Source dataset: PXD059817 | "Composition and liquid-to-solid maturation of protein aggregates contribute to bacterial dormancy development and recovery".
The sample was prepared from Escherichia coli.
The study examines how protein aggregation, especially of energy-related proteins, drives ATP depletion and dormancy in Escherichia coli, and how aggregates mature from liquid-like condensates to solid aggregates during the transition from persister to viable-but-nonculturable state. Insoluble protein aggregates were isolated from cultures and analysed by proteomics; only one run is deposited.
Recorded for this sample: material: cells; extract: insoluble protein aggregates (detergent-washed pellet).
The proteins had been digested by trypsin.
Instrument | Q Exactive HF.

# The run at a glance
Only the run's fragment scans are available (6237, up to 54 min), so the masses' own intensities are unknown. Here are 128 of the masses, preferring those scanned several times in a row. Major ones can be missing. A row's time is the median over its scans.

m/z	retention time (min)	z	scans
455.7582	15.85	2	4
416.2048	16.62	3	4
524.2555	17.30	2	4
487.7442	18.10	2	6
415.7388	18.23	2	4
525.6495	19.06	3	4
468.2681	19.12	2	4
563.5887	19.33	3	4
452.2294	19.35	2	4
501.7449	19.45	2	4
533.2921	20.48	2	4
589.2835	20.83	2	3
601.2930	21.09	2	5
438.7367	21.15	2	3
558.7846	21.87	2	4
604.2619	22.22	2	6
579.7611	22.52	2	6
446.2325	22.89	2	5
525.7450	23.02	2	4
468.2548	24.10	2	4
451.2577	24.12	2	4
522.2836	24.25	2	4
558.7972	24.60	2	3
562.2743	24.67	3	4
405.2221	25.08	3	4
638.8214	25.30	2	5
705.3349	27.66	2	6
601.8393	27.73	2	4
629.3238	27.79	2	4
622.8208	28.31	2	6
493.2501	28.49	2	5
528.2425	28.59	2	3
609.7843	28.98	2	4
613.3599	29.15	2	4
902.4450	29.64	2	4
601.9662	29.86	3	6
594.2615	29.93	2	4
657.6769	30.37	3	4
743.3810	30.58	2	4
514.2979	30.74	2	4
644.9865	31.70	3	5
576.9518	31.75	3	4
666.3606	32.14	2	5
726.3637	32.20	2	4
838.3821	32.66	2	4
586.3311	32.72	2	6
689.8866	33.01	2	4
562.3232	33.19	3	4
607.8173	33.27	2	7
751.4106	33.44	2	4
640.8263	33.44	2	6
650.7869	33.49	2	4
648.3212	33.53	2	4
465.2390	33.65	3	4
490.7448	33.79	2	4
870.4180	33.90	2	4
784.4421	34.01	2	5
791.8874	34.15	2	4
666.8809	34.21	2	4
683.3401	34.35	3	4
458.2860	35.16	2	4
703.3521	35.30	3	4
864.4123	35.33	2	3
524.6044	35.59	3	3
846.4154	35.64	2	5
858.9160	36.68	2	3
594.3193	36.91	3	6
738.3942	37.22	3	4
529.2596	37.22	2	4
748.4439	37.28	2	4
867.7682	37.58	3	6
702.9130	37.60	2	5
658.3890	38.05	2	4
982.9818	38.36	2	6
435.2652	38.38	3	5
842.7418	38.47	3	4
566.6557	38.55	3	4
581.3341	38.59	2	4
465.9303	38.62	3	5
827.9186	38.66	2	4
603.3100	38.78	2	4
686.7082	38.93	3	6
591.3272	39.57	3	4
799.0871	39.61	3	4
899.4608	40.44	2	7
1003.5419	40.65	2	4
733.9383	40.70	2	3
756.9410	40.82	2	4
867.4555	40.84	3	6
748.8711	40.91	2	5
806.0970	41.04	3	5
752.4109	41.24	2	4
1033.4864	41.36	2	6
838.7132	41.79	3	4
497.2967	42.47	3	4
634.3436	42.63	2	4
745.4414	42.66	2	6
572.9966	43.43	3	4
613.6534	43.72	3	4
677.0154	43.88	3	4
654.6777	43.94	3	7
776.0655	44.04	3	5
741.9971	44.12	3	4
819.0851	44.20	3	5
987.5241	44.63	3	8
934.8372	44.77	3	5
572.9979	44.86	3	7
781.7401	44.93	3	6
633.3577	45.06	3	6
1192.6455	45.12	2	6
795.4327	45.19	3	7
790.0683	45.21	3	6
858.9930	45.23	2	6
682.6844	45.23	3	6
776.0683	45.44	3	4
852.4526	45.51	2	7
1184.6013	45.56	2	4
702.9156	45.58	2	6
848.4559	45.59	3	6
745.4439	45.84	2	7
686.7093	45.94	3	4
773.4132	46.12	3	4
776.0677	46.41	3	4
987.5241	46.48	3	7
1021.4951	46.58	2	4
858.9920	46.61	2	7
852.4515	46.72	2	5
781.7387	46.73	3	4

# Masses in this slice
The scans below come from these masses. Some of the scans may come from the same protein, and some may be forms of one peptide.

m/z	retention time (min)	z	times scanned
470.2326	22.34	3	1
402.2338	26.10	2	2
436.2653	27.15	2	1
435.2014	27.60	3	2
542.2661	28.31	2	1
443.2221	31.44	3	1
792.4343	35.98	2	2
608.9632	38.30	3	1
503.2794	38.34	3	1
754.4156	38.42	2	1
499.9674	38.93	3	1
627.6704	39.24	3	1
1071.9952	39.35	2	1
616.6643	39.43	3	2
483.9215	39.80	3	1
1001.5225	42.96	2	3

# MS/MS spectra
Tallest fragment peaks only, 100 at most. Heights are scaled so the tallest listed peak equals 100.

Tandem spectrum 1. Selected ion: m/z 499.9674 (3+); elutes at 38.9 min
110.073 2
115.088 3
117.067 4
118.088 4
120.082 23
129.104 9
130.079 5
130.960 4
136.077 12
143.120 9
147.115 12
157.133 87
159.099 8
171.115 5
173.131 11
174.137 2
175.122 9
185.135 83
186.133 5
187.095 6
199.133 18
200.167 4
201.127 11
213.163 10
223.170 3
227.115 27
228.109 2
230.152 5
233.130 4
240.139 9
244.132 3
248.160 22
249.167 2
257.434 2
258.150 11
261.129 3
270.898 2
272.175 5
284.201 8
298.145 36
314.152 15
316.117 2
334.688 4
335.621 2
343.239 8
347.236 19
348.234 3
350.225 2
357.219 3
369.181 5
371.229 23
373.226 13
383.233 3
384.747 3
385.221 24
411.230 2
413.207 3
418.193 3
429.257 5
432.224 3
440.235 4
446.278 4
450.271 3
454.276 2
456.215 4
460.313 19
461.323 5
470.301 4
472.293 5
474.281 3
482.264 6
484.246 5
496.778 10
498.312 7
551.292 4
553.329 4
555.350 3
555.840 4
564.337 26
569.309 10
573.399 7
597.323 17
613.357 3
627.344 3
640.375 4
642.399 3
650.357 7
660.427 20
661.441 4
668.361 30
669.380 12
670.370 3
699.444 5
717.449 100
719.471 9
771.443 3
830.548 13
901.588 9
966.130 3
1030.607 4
Match: ALVSPEAIGSLIVTK
Posterior probability: 99%
Assigned peaks:
y1	147.115
a2	157.133
y2-H2O	230.152
y2	248.160
b3	284.201
y3	347.236
y7-H2O 2+	350.225
b4	371.229
b5-H2O	450.271
y4	460.313
y11 2+	564.337
y5	573.399
b6	597.323
b7-H2O	650.357
y6	660.427
b7	668.361
y7-H2O	699.444
y7	717.449
y8	830.548
y9	901.588
y10	1030.607

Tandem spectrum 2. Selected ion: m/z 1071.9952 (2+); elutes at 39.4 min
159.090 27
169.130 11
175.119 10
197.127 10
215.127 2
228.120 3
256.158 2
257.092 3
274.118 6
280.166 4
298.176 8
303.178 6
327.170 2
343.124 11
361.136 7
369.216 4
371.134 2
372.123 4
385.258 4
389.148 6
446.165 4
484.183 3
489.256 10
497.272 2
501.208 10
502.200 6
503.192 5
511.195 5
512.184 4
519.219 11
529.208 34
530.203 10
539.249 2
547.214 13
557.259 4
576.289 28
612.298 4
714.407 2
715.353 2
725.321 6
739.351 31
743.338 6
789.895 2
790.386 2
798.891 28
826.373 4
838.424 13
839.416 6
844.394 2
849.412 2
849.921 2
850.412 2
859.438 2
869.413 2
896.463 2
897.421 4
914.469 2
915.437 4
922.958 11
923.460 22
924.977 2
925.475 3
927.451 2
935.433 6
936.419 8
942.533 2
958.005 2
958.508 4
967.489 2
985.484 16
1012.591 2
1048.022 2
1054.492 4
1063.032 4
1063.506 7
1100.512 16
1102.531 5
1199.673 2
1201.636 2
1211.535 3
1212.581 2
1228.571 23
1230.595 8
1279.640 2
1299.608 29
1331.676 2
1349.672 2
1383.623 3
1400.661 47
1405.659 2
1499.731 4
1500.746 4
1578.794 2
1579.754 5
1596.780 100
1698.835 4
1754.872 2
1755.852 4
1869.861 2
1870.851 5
Match: WSDGTPVTAQDFVYSWQR
Posterior probability: 99%
Assigned peaks:
immonium W	159.090
y1	175.119
PV internal	197.127
b2	274.118
TPV-H2O internal	280.166
TPV internal	298.176
y2	303.178
SDGT internal	361.136
PVTA internal	369.216
b3-H2O	371.134
b3	389.148
b4	446.165
y3	489.256
PVTAQ internal	497.272
a5	519.219
b5-H2O	529.208
b5	547.214
y4	576.289
PVTAQD internal	612.298
b7-H2O	725.321
y5	739.351
b7	743.338
y13-H2O 2+	789.895
y13-NH3 2+	790.386
y13 2+	798.891
b8-H2O	826.373
y6	838.424
b8	844.394
y14 2+	849.412
y14 2+ iso1	849.921
y15-NH3 2+	869.413
b9-H2O	897.421
b9	915.437
y16 2+	935.433
y7-H2O	967.489
y7	985.484
y8	1100.512
y9-NH3	1211.535
y9	1228.571
y10	1299.608
y11-NH3	1383.623
y11	1400.661
y12	1499.731
y12 iso1	1500.746
y13-H2O	1578.794
y13-NH3	1579.754
y13	1596.780
y15	1754.872
y16	1869.861

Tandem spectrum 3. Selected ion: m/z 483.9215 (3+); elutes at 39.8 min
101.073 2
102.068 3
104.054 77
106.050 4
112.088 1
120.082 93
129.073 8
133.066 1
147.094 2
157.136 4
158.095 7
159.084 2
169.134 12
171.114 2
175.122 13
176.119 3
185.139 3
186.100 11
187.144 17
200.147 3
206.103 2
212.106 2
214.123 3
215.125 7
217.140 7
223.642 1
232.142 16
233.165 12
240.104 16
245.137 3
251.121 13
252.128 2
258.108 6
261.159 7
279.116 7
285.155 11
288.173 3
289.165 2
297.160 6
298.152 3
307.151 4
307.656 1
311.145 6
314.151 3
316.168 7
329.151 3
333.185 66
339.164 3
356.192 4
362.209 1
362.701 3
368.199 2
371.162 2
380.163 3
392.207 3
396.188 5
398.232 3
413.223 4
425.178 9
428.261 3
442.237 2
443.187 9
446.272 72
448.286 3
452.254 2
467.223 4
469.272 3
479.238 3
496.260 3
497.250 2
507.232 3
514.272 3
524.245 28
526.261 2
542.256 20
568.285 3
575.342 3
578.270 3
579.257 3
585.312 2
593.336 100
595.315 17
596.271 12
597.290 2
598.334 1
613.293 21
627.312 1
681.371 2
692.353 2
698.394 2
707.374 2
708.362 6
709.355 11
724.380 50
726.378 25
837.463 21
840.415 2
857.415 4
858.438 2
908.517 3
Match: EQANVALMFLTGR
Posterior probability: 99%
Assigned peaks:
immonium M	104.054
immonium R-NH3	112.088
immonium F	120.082
y1-NH3	158.095
VA internal	171.114
y1	175.122
y4-NH3 2+	215.125
y4 2+	223.642
y2	232.142
FL-CO internal	233.165
MF-CO internal	251.121
b2	258.108
FL internal	261.159
MF internal	279.116
ANV internal	285.155
y5-H2O 2+	288.173
ALM internal	316.168
b3	329.151
y3	333.185
ANVA internal	356.192
FLT internal	362.209
y6 2+	362.701
b4-H2O	425.178
y4-H2O	428.261
b4	443.187
y4	446.272
b5-H2O	524.245
b5	542.256
y5	593.336
b6-NH3	596.271
b6	613.293
b7-H2O	708.362
b7-NH3	709.355
y6	724.380
b7	726.378
y7	837.463
b8	857.415
y8	908.517

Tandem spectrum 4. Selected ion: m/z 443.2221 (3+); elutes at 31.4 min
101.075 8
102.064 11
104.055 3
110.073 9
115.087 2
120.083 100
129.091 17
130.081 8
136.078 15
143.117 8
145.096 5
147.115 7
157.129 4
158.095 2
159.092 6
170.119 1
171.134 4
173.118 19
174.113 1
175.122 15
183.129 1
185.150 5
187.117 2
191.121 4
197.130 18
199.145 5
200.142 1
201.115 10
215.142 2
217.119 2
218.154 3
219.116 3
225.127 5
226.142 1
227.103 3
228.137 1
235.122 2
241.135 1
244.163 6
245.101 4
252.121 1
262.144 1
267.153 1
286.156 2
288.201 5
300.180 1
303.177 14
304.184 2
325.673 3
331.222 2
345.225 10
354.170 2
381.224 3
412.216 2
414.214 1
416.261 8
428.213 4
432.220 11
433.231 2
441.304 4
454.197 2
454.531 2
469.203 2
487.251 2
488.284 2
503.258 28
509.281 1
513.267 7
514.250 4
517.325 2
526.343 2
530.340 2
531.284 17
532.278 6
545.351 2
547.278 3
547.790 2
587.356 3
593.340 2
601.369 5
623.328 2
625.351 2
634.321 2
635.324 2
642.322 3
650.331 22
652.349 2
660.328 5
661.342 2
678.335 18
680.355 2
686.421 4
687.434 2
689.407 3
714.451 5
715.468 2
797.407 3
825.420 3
Match: RWSTFFAEQR
Posterior probability: 99%
Assigned peaks:
immonium F	120.083
y1-NH3	158.095
immonium W	159.092
y1	175.122
FA-CO internal	191.121
FA internal	219.116
y2-NH3	286.156
y2	303.177
y5 2+	325.673
b3-H2O	412.216
y3-H2O	414.214
y3	432.220
y4	503.258
b4-H2O	513.267
b4-NH3	514.250
y5	650.331
b5-H2O	660.328
b5	678.335
y6	797.407
b6	825.420

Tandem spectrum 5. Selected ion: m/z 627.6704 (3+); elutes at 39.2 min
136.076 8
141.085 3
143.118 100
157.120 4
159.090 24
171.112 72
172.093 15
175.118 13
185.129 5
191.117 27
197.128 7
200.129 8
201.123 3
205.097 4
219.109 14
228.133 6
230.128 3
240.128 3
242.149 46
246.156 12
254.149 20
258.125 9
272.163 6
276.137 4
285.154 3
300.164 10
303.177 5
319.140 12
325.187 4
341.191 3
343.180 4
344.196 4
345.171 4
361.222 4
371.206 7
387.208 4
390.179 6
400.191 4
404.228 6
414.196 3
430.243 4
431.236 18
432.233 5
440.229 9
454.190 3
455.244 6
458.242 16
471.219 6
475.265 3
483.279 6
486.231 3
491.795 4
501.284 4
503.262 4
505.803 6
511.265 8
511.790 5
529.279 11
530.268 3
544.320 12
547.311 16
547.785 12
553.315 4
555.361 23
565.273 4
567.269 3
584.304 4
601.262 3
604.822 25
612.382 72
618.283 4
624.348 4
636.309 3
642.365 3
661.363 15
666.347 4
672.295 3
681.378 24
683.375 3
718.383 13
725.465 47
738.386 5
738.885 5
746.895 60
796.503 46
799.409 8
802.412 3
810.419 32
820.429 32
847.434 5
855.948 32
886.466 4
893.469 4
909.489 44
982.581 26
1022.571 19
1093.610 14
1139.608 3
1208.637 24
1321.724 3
Match: GIAFGNIDAIVEHIQQR
Posterior probability: 99%
Assigned peaks:
a2	143.118
b2	171.112
y1	175.118
IA internal	185.129
FG internal	205.097
NI internal	228.133
b3	242.149
GNI internal	285.154
y2	303.177
FGN internal	319.140
y5 2+	341.191
b4-H2O	371.206
AFGN internal	390.179
NIDA internal	414.196
y3	431.236
y7 2+	455.244
y8 2+	511.790
y4	544.320
y9 2+	547.311
y10 2+	604.822
y11 2+	661.363
y5	681.378
y12 2+	718.383
y13-NH3 2+	738.386
y13-NH3 2+ iso1	738.885
y13 2+	746.895
y6	810.419
y14 2+	820.429
y15-NH3 2+	847.434
y15 2+	855.948
y7	909.489
y8	1022.571
y9	1093.610
y10	1208.637
y11	1321.724
Likely interfering peptide: ASIWALGPLVAR, charge 2, m/z 627.37; its peaks: y2 246.156, b4 458.242, b5 529.279, y5 555.361, y6 612.382, y7 725.465, y8 796.503, y9 982.581

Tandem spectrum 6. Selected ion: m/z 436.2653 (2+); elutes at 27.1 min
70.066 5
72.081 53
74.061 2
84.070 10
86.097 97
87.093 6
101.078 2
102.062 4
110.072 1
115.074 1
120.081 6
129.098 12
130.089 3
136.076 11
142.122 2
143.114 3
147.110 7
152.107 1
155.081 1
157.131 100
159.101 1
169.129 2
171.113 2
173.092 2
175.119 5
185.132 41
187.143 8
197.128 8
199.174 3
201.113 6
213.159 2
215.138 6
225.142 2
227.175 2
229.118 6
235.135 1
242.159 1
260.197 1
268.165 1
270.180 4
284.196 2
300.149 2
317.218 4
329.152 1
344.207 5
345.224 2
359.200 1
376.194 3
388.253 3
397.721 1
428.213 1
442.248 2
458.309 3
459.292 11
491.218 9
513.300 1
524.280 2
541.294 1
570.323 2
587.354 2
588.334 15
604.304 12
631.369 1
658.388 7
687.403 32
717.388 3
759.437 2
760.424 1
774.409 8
Match: AIVEAAGLK
Posterior probability: 99%
Assigned peaks:
immonium V	72.081
immonium L/I	86.097
y1	147.110
a2	157.131
GL internal	171.113
IV internal	213.159
VE internal	229.118
y2	260.197
b3	284.196
y3	317.218
y7 2+	344.207
y4	388.253
y5	459.292
y6-H2O	570.323
y6	588.334
y7	687.403
Likely interfering peptide: LTAEIVAR, charge 2, m/z 436.76; its peaks: y1 175.119, b2 215.138, y3 345.224, y4 458.309, y5 587.354, y6 658.388, y7 759.437

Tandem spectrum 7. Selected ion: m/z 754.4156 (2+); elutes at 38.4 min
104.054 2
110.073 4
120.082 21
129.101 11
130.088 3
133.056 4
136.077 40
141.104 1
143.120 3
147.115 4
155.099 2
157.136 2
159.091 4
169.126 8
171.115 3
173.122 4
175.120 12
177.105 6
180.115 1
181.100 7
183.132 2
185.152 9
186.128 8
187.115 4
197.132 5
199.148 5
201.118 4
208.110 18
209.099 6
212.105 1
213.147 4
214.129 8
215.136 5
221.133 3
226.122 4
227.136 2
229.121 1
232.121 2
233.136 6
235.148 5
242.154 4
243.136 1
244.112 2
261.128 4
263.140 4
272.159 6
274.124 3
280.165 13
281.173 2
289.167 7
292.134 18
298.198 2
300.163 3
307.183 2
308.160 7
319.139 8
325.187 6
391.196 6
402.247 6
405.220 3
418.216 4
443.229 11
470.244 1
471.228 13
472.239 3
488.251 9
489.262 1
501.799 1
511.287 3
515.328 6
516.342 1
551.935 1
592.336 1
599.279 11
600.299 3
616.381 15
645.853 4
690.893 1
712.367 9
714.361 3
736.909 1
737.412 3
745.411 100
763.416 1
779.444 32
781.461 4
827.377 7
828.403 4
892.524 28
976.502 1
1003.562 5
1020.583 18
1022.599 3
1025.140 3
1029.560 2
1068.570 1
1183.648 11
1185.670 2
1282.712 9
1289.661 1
Match: QPVYQLYTLLNR
Posterior probability: 99%
Assigned peaks:
immonium Y	136.077
y1	175.120
b2-H2O	208.110
b2	226.122
VY internal	263.140
y2	289.167
b3-H2O	307.183
b3-NH3	308.160
b3	325.187
VYQ internal	391.196
y3	402.247
b4-H2O	470.244
b4-NH3	471.228
b4	488.251
y8-H2O 2+	501.799
y4	515.328
y9 2+	592.336
b5-NH3	599.279
y5	616.381
b6-NH3	712.367
parent-H2O 2+	745.411
y6	779.444
y7	892.524
y8-NH3	1003.562
y8	1020.583
y9	1183.648
y10	1282.712

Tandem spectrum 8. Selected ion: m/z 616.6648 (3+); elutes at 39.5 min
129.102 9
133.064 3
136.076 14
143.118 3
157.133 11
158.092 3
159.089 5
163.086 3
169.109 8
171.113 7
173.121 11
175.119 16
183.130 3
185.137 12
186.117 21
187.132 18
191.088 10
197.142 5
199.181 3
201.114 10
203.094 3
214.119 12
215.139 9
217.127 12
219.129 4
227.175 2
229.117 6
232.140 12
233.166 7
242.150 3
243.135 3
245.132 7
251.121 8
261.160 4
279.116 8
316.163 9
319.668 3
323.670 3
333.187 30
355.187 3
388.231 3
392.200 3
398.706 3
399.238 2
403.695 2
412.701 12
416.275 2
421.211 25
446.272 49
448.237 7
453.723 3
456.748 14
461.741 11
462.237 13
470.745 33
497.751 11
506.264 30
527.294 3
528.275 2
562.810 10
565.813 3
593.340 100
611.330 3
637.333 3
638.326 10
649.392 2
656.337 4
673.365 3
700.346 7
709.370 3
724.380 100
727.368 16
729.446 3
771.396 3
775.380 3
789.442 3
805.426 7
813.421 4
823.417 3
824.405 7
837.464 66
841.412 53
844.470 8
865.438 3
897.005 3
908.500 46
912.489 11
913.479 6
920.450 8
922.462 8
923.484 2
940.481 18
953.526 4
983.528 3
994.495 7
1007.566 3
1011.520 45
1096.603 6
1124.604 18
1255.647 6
Against scan 3, this peptide measures about 398.23 Da heavier. The peaks in common include that scan's y1, y2, y3, y4, y5, y6, y7 and y8. Shifted by that mass: that scan's b2 to 656.337 (b5 here), b3 to 727.368 (b6 here), b4 to 841.412 (b7 here), b5 to 940.481 (b8 here), b6 to 1011.520 (b9 here).
Match: ELREQANVALMFLTGR
Posterior probability: 99%
Assigned peaks:
VA-CO internal	143.118
y1-NH3	158.092
VA internal	171.113
y1	175.119
NV internal	214.119
a2	215.139
y2	232.140
FL-CO internal	233.166
b2	243.135
LM internal	245.132
MF-CO internal	251.121
FL internal	261.160
MF internal	279.116
y3-NH3	316.163
b5-H2O 2+	319.668
y3	333.187
b6-H2O 2+	355.187
LMF internal	392.200
b3	399.238
b7-NH3 2+	412.701
b7 2+	421.211
y4	446.272
b8-H2O 2+	461.741
b8 2+	470.745
b9-NH3 2+	497.751
b9 2+	506.264
LREQ internal	527.294
b4	528.275
b10 2+	562.810
y5	593.340
b5-H2O	638.326
b5	656.337
y6	724.380
b6	727.368
a7	813.421
y7	837.464
b7	841.412
y8	908.500
a8	912.489
b8	940.481
a9	983.528
b9-NH3	994.495
y9	1007.566
b9	1011.520
a10	1096.603
b10	1124.604
b11	1255.647

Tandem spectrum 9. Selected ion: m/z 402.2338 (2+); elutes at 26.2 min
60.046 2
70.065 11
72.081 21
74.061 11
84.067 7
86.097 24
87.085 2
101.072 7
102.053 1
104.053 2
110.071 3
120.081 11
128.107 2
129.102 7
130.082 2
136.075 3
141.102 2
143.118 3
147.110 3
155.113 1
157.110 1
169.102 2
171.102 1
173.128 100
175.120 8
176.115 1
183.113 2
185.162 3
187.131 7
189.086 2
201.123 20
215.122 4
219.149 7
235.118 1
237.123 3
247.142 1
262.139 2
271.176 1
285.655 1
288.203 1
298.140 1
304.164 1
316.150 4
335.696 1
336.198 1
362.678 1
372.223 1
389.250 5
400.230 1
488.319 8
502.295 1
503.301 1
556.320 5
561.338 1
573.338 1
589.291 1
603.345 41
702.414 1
Match: TVDVTIR
Posterior probability: 99%
Assigned peaks:
immonium V	72.081
a1	74.061
immonium L/I	86.097
y1-H2O	157.110
a2	173.128
y1	175.120
b2-H2O	183.113
b2	201.123
y2-NH3	271.176
y2	288.203
b3-H2O	298.140
b3	316.150
y3-NH3	372.223
y3	389.250
y4	488.319
y5	603.345
y6	702.414

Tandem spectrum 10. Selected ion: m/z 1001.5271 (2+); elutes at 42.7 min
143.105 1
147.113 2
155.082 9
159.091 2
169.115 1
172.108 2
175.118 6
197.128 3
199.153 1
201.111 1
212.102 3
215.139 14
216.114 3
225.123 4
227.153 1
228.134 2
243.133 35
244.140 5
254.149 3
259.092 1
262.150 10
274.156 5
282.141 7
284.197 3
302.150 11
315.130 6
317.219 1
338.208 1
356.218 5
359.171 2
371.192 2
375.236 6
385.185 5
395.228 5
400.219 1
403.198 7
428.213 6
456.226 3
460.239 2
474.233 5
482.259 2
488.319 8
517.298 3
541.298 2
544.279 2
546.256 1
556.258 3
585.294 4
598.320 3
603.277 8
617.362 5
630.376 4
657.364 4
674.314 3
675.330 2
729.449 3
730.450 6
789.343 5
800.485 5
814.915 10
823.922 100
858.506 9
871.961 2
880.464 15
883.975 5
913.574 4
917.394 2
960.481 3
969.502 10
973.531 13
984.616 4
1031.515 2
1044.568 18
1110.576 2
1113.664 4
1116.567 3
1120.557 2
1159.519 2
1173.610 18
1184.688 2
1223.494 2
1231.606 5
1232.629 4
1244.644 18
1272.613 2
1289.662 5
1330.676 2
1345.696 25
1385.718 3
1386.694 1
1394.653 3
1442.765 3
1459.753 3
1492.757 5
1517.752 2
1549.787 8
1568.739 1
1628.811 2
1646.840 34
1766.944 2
Match: ELLPGFTAEADQLELLSR
Posterior probability: 99%
Assigned peaks:
PG internal	155.082
y1	175.118
a2	215.139
b2-H2O	225.123
b2	243.133
y2-H2O	244.140
y2	262.150
PGF internal	302.150
ADQ internal	315.130
b3-H2O	338.208
b3	356.218
QLE internal	371.192
y3	375.236
PGFT internal	403.198
ADQL internal	428.213
PGFTA internal	474.233
y4	488.319
PGFTAE internal	603.277
y5	617.362
b6	657.364
y6	730.450
y15-H2O 2+	814.915
y15 2+	823.922
y7	858.506
y16 2+	880.464
y8	973.531
y9	1044.568
y10	1173.610
y11	1244.644
b12	1272.613
y12	1345.696
y13	1492.757
y14	1549.787
y15-H2O	1628.811
y15	1646.840

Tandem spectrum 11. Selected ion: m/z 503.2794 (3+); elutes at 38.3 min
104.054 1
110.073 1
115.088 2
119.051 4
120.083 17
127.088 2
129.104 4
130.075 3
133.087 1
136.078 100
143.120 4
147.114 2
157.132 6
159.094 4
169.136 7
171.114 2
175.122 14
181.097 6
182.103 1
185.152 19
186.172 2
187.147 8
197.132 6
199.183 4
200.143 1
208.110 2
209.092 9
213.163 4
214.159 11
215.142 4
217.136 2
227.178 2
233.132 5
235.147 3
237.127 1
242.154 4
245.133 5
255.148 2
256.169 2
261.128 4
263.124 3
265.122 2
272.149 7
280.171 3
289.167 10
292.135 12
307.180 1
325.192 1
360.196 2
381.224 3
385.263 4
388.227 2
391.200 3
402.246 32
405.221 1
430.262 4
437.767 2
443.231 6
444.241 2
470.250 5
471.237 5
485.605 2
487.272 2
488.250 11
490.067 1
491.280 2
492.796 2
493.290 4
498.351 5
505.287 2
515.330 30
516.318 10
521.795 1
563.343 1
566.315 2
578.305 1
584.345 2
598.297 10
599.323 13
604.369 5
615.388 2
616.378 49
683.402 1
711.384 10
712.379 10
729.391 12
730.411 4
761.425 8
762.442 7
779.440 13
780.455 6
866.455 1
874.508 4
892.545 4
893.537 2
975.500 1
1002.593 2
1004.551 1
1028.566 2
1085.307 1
Same neutral mass as scan 7, at another charge and at about the same time. The peaks in common include that scan's b4, y1, y3, y4, y5 and y6.
Match: QPVYQLYTLLNR
Posterior probability: 99%
Assigned peaks:
immonium Y	136.078
y1	175.122
b2-H2O	208.110
b2-NH3	209.092
b3-H2O	307.180
VYQ internal	391.200
y3	402.246
b4	488.250
y4	515.330
b5-H2O	598.297
y5	616.378
b6-H2O	711.384
b6	729.391
y6-H2O	761.425
y6	779.440
y7-H2O	874.508
b8-H2O	975.500

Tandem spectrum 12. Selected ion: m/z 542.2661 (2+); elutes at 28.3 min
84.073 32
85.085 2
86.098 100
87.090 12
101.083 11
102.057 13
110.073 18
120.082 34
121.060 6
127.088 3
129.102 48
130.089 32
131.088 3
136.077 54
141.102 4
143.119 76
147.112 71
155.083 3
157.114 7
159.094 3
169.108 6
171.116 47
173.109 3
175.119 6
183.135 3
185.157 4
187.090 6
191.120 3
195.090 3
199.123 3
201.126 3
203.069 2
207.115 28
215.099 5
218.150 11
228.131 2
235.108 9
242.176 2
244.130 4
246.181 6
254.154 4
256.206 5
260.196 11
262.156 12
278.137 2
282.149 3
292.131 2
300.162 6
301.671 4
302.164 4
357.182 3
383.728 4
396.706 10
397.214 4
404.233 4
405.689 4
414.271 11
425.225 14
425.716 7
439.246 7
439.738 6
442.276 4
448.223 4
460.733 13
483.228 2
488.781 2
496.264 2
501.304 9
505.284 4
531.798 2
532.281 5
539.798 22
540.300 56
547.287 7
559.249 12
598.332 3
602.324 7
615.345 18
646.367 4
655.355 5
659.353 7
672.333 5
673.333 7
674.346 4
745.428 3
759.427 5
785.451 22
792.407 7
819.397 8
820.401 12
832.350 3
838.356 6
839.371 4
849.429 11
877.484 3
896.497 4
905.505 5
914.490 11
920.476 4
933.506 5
Match: YAGHDFFVK
Posterior probability: 99%
Assigned peaks:
immonium H	110.073
immonium F	120.082
y1-H2O	129.102
immonium Y	136.077
y1	147.112
a2	207.115
b4 2+	215.099
b2	235.108
y2	246.181
b3	292.131
y6 2+	396.706
y7 2+	425.225
y8 2+	460.733
y5	655.355
y6	792.407
b7	838.356
y7	849.429
y8	920.476
Likely interfering peptide: GLEGINSPVAK, charge 2, m/z 542.80; its peaks: y2 218.150, y4 414.271, y5 501.304, y6 615.345, y8 785.451

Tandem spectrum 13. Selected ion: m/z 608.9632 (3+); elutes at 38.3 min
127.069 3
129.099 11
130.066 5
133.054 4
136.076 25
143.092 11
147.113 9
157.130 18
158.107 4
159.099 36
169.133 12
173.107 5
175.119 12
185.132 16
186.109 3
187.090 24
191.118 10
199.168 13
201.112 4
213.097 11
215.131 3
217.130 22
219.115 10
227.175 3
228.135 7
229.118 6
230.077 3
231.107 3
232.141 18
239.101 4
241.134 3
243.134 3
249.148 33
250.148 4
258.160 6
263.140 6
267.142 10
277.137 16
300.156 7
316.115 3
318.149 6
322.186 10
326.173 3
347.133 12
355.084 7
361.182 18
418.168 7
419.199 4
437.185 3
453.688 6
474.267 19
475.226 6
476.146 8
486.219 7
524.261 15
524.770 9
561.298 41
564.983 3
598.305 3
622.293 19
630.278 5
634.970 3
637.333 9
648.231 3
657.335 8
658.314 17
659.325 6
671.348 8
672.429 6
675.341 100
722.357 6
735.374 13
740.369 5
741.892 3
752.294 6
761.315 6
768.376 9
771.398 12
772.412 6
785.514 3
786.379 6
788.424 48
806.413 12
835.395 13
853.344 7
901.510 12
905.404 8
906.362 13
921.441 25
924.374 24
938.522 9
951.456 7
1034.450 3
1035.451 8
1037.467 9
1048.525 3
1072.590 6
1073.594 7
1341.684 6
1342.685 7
Match: YIC[+57.0215]GEETALINSLEGR
Posterior probability: 99%
Assigned peaks:
immonium Y	136.076
y1	175.119
y2	232.141
LEG internal	300.156
GEE internal	316.115
y3	361.182
b3	437.185
y4	474.267
C[+57.0215]GEE internal	476.146
y5	561.298
y6-H2O	657.335
y6-NH3	658.314
y6	675.341
b6	752.294
y7-NH3	771.398
y7	788.424
b7	853.344
y8	901.510
b8-H2O	906.362
b8	924.374
b9	1037.467
y10	1073.594

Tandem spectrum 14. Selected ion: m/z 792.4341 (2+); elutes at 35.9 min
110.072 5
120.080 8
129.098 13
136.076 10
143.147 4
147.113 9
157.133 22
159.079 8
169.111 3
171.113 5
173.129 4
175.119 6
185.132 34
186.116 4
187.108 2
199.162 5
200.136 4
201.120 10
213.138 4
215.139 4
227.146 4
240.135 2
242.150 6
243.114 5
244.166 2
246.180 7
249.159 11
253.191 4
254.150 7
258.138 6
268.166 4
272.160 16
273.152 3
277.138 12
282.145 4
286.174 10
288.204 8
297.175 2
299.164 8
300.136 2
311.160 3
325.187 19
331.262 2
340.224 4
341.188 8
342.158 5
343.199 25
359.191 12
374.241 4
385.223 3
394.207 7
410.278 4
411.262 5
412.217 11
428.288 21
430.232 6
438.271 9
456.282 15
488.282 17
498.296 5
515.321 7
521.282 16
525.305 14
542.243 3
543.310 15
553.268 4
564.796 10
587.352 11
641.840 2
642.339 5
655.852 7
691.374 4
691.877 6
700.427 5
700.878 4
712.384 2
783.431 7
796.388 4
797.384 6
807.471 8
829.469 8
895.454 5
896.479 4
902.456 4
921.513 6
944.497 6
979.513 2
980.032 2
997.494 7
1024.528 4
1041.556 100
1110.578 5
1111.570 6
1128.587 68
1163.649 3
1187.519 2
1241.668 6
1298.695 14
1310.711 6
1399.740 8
Match: ALTGLSPDEIVNQVK
Posterior probability: 99%
Assigned peaks:
y1	147.113
a2	157.133
GL internal	171.113
b2	185.132
LT internal	215.139
y2	246.180
LTG-H2O internal	254.150
b3-H2O	268.166
LTG internal	272.160
b3	286.174
b4-H2O	325.187
b4	343.199
TGLS internal	359.191
y3	374.241
a5	428.288
b5-H2O	438.271
b5	456.282
y4	488.282
a6	515.321
y9 2+	521.282
b6-H2O	525.305
b6	543.310
y10 2+	564.796
y5	587.352
y13-H2O 2+	691.374
y13-H2O 2+ iso1	691.877
y6	700.427
parent-H2O 2+	783.431
y7	829.469
y8	944.497
b10-H2O	979.513
y9-NH3	1024.528
y9	1041.556
y10-H2O	1110.578
y10-NH3	1111.570
y10	1128.587
y11	1241.668
y12	1298.695
y13	1399.740

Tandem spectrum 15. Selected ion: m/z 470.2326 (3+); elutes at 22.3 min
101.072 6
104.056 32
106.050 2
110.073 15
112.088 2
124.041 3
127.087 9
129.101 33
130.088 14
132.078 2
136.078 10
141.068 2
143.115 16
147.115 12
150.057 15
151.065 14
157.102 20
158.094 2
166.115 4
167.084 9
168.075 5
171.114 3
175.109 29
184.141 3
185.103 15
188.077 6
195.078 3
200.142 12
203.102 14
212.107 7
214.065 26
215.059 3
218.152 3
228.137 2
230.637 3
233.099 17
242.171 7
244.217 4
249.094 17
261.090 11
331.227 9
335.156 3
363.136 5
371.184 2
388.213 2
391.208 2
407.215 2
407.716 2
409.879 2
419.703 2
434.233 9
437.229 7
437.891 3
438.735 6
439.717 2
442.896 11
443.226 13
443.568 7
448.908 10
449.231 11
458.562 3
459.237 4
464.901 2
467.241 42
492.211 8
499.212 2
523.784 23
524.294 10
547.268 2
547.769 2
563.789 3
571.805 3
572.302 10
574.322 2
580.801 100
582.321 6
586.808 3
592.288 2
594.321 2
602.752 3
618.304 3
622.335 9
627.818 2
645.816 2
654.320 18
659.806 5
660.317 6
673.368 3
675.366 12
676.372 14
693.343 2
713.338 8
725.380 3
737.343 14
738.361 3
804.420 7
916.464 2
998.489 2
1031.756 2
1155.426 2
Match: TM[+15.9949]NLGTVSEERR
Posterior probability: 99%
Assigned peaks:
immonium M	104.056
immonium R-NH3	112.088
y1-NH3	158.094
y2 2+	166.115
y3 2+	230.637
b2	249.094
y2	331.227
b3	363.136
y6 2+	388.213
y7 2+	438.735
y8 2+	467.241
y9 2+	523.784
y10-H2O 2+	571.805
y10-NH3 2+	572.302
y10 2+	580.801
y11-NH3 2+	645.816
y11 2+	654.320
y8-NH3	916.464

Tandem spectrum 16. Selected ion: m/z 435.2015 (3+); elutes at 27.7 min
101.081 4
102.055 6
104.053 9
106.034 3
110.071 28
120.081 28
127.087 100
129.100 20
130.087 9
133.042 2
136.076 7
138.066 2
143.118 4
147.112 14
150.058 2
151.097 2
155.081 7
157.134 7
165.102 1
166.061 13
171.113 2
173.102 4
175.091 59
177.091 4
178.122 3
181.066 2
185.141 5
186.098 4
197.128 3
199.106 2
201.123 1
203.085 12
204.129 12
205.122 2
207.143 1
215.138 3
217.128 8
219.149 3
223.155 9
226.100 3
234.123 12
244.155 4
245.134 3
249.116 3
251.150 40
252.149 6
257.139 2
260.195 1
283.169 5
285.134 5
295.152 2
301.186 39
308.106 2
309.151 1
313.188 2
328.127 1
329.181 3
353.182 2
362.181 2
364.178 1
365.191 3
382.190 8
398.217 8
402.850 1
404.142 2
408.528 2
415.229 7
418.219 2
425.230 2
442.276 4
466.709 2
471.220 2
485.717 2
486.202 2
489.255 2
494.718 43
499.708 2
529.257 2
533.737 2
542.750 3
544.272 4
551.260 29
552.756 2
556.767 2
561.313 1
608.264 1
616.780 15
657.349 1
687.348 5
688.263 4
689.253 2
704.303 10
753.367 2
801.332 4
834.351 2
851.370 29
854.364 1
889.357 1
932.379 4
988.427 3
Match: AMLHFC[+57.0215]ENPGK
Posterior probability: 99%
Assigned peaks:
immonium E	102.055
immonium M	104.053
immonium H	110.071
immonium F	120.081
PG-CO internal	127.087
y1-NH3	130.087
immonium C(cam)	133.042
y1	147.112
y3 2+	151.097
PG internal	155.081
a2	175.091
b2	203.085
LH-CO internal	223.155
LH internal	251.150
HF-CO internal	257.139
HF internal	285.134
y3	301.186
FC[+57.0215] internal	308.106
MLH internal	382.190
LHF internal	398.217
y4	415.229
y8-H2O 2+	485.717
y8-NH3 2+	486.202
y8 2+	494.718
MLHF internal	529.257
y9-NH3 2+	542.750
y5	544.272
y9 2+	551.260
y10-NH3 2+	608.264
y10 2+	616.780
y6	704.303
y7-NH3	834.351
y7	851.370
y8	988.427

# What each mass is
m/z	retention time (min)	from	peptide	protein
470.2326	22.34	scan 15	TM[+15.9949]NLGTVSEERR	arcA
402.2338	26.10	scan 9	TVDVTIR	arcA
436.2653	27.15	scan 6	AIVEAAGLK	ridA
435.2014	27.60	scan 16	AMLHFC[+57.0215]ENPGK	arcA
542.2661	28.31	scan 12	YAGHDFFVK	yniA
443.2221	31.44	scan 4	RWSTFFAEQR	yniA
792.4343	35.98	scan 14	ALTGLSPDEIVNQVK	nuoF
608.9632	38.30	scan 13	YIC[+57.0215]GEETALINSLEGR	nuoF
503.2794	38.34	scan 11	QPVYQLYTLLNR	yniA
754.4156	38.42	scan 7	QPVYQLYTLLNR	yniA
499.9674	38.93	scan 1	ALVSPEAIGSLIVTK	yedD
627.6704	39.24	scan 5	GIAFGNIDAIVEHIQQR	yniA
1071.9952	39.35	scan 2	WSDGTPVTAQDFVYSWQR	oppA
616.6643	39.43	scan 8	ELREQANVALMFLTGR	arcA
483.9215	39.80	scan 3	EQANVALMFLTGR	arcA
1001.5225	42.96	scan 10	ELLPGFTAEADQLELLSR	yniA

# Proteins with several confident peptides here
- Scans 3, 8, 9, 15 and 16: 5 peptides of Aerobic respiration control protein ArcA (arcA, P0A9Q3). These scans cover residues 68-83, 121-132, 168-178 and 200-206 of its 238 residues.
- Scans 4, 5, 7, 10, 11 and 12: 5 peptides of Probable ketoamine kinase YniA (yniA, P58065). These scans cover residues 37-45, 50-67, 142-151, 163-179 and 253-264 of its 286 residues.
- Scans 13 and 14: 2 peptides of NADH-quinone oxidoreductase subunit F (nuoF, P31979). These scans cover residues 41-55 and 178-193 of its 445 residues.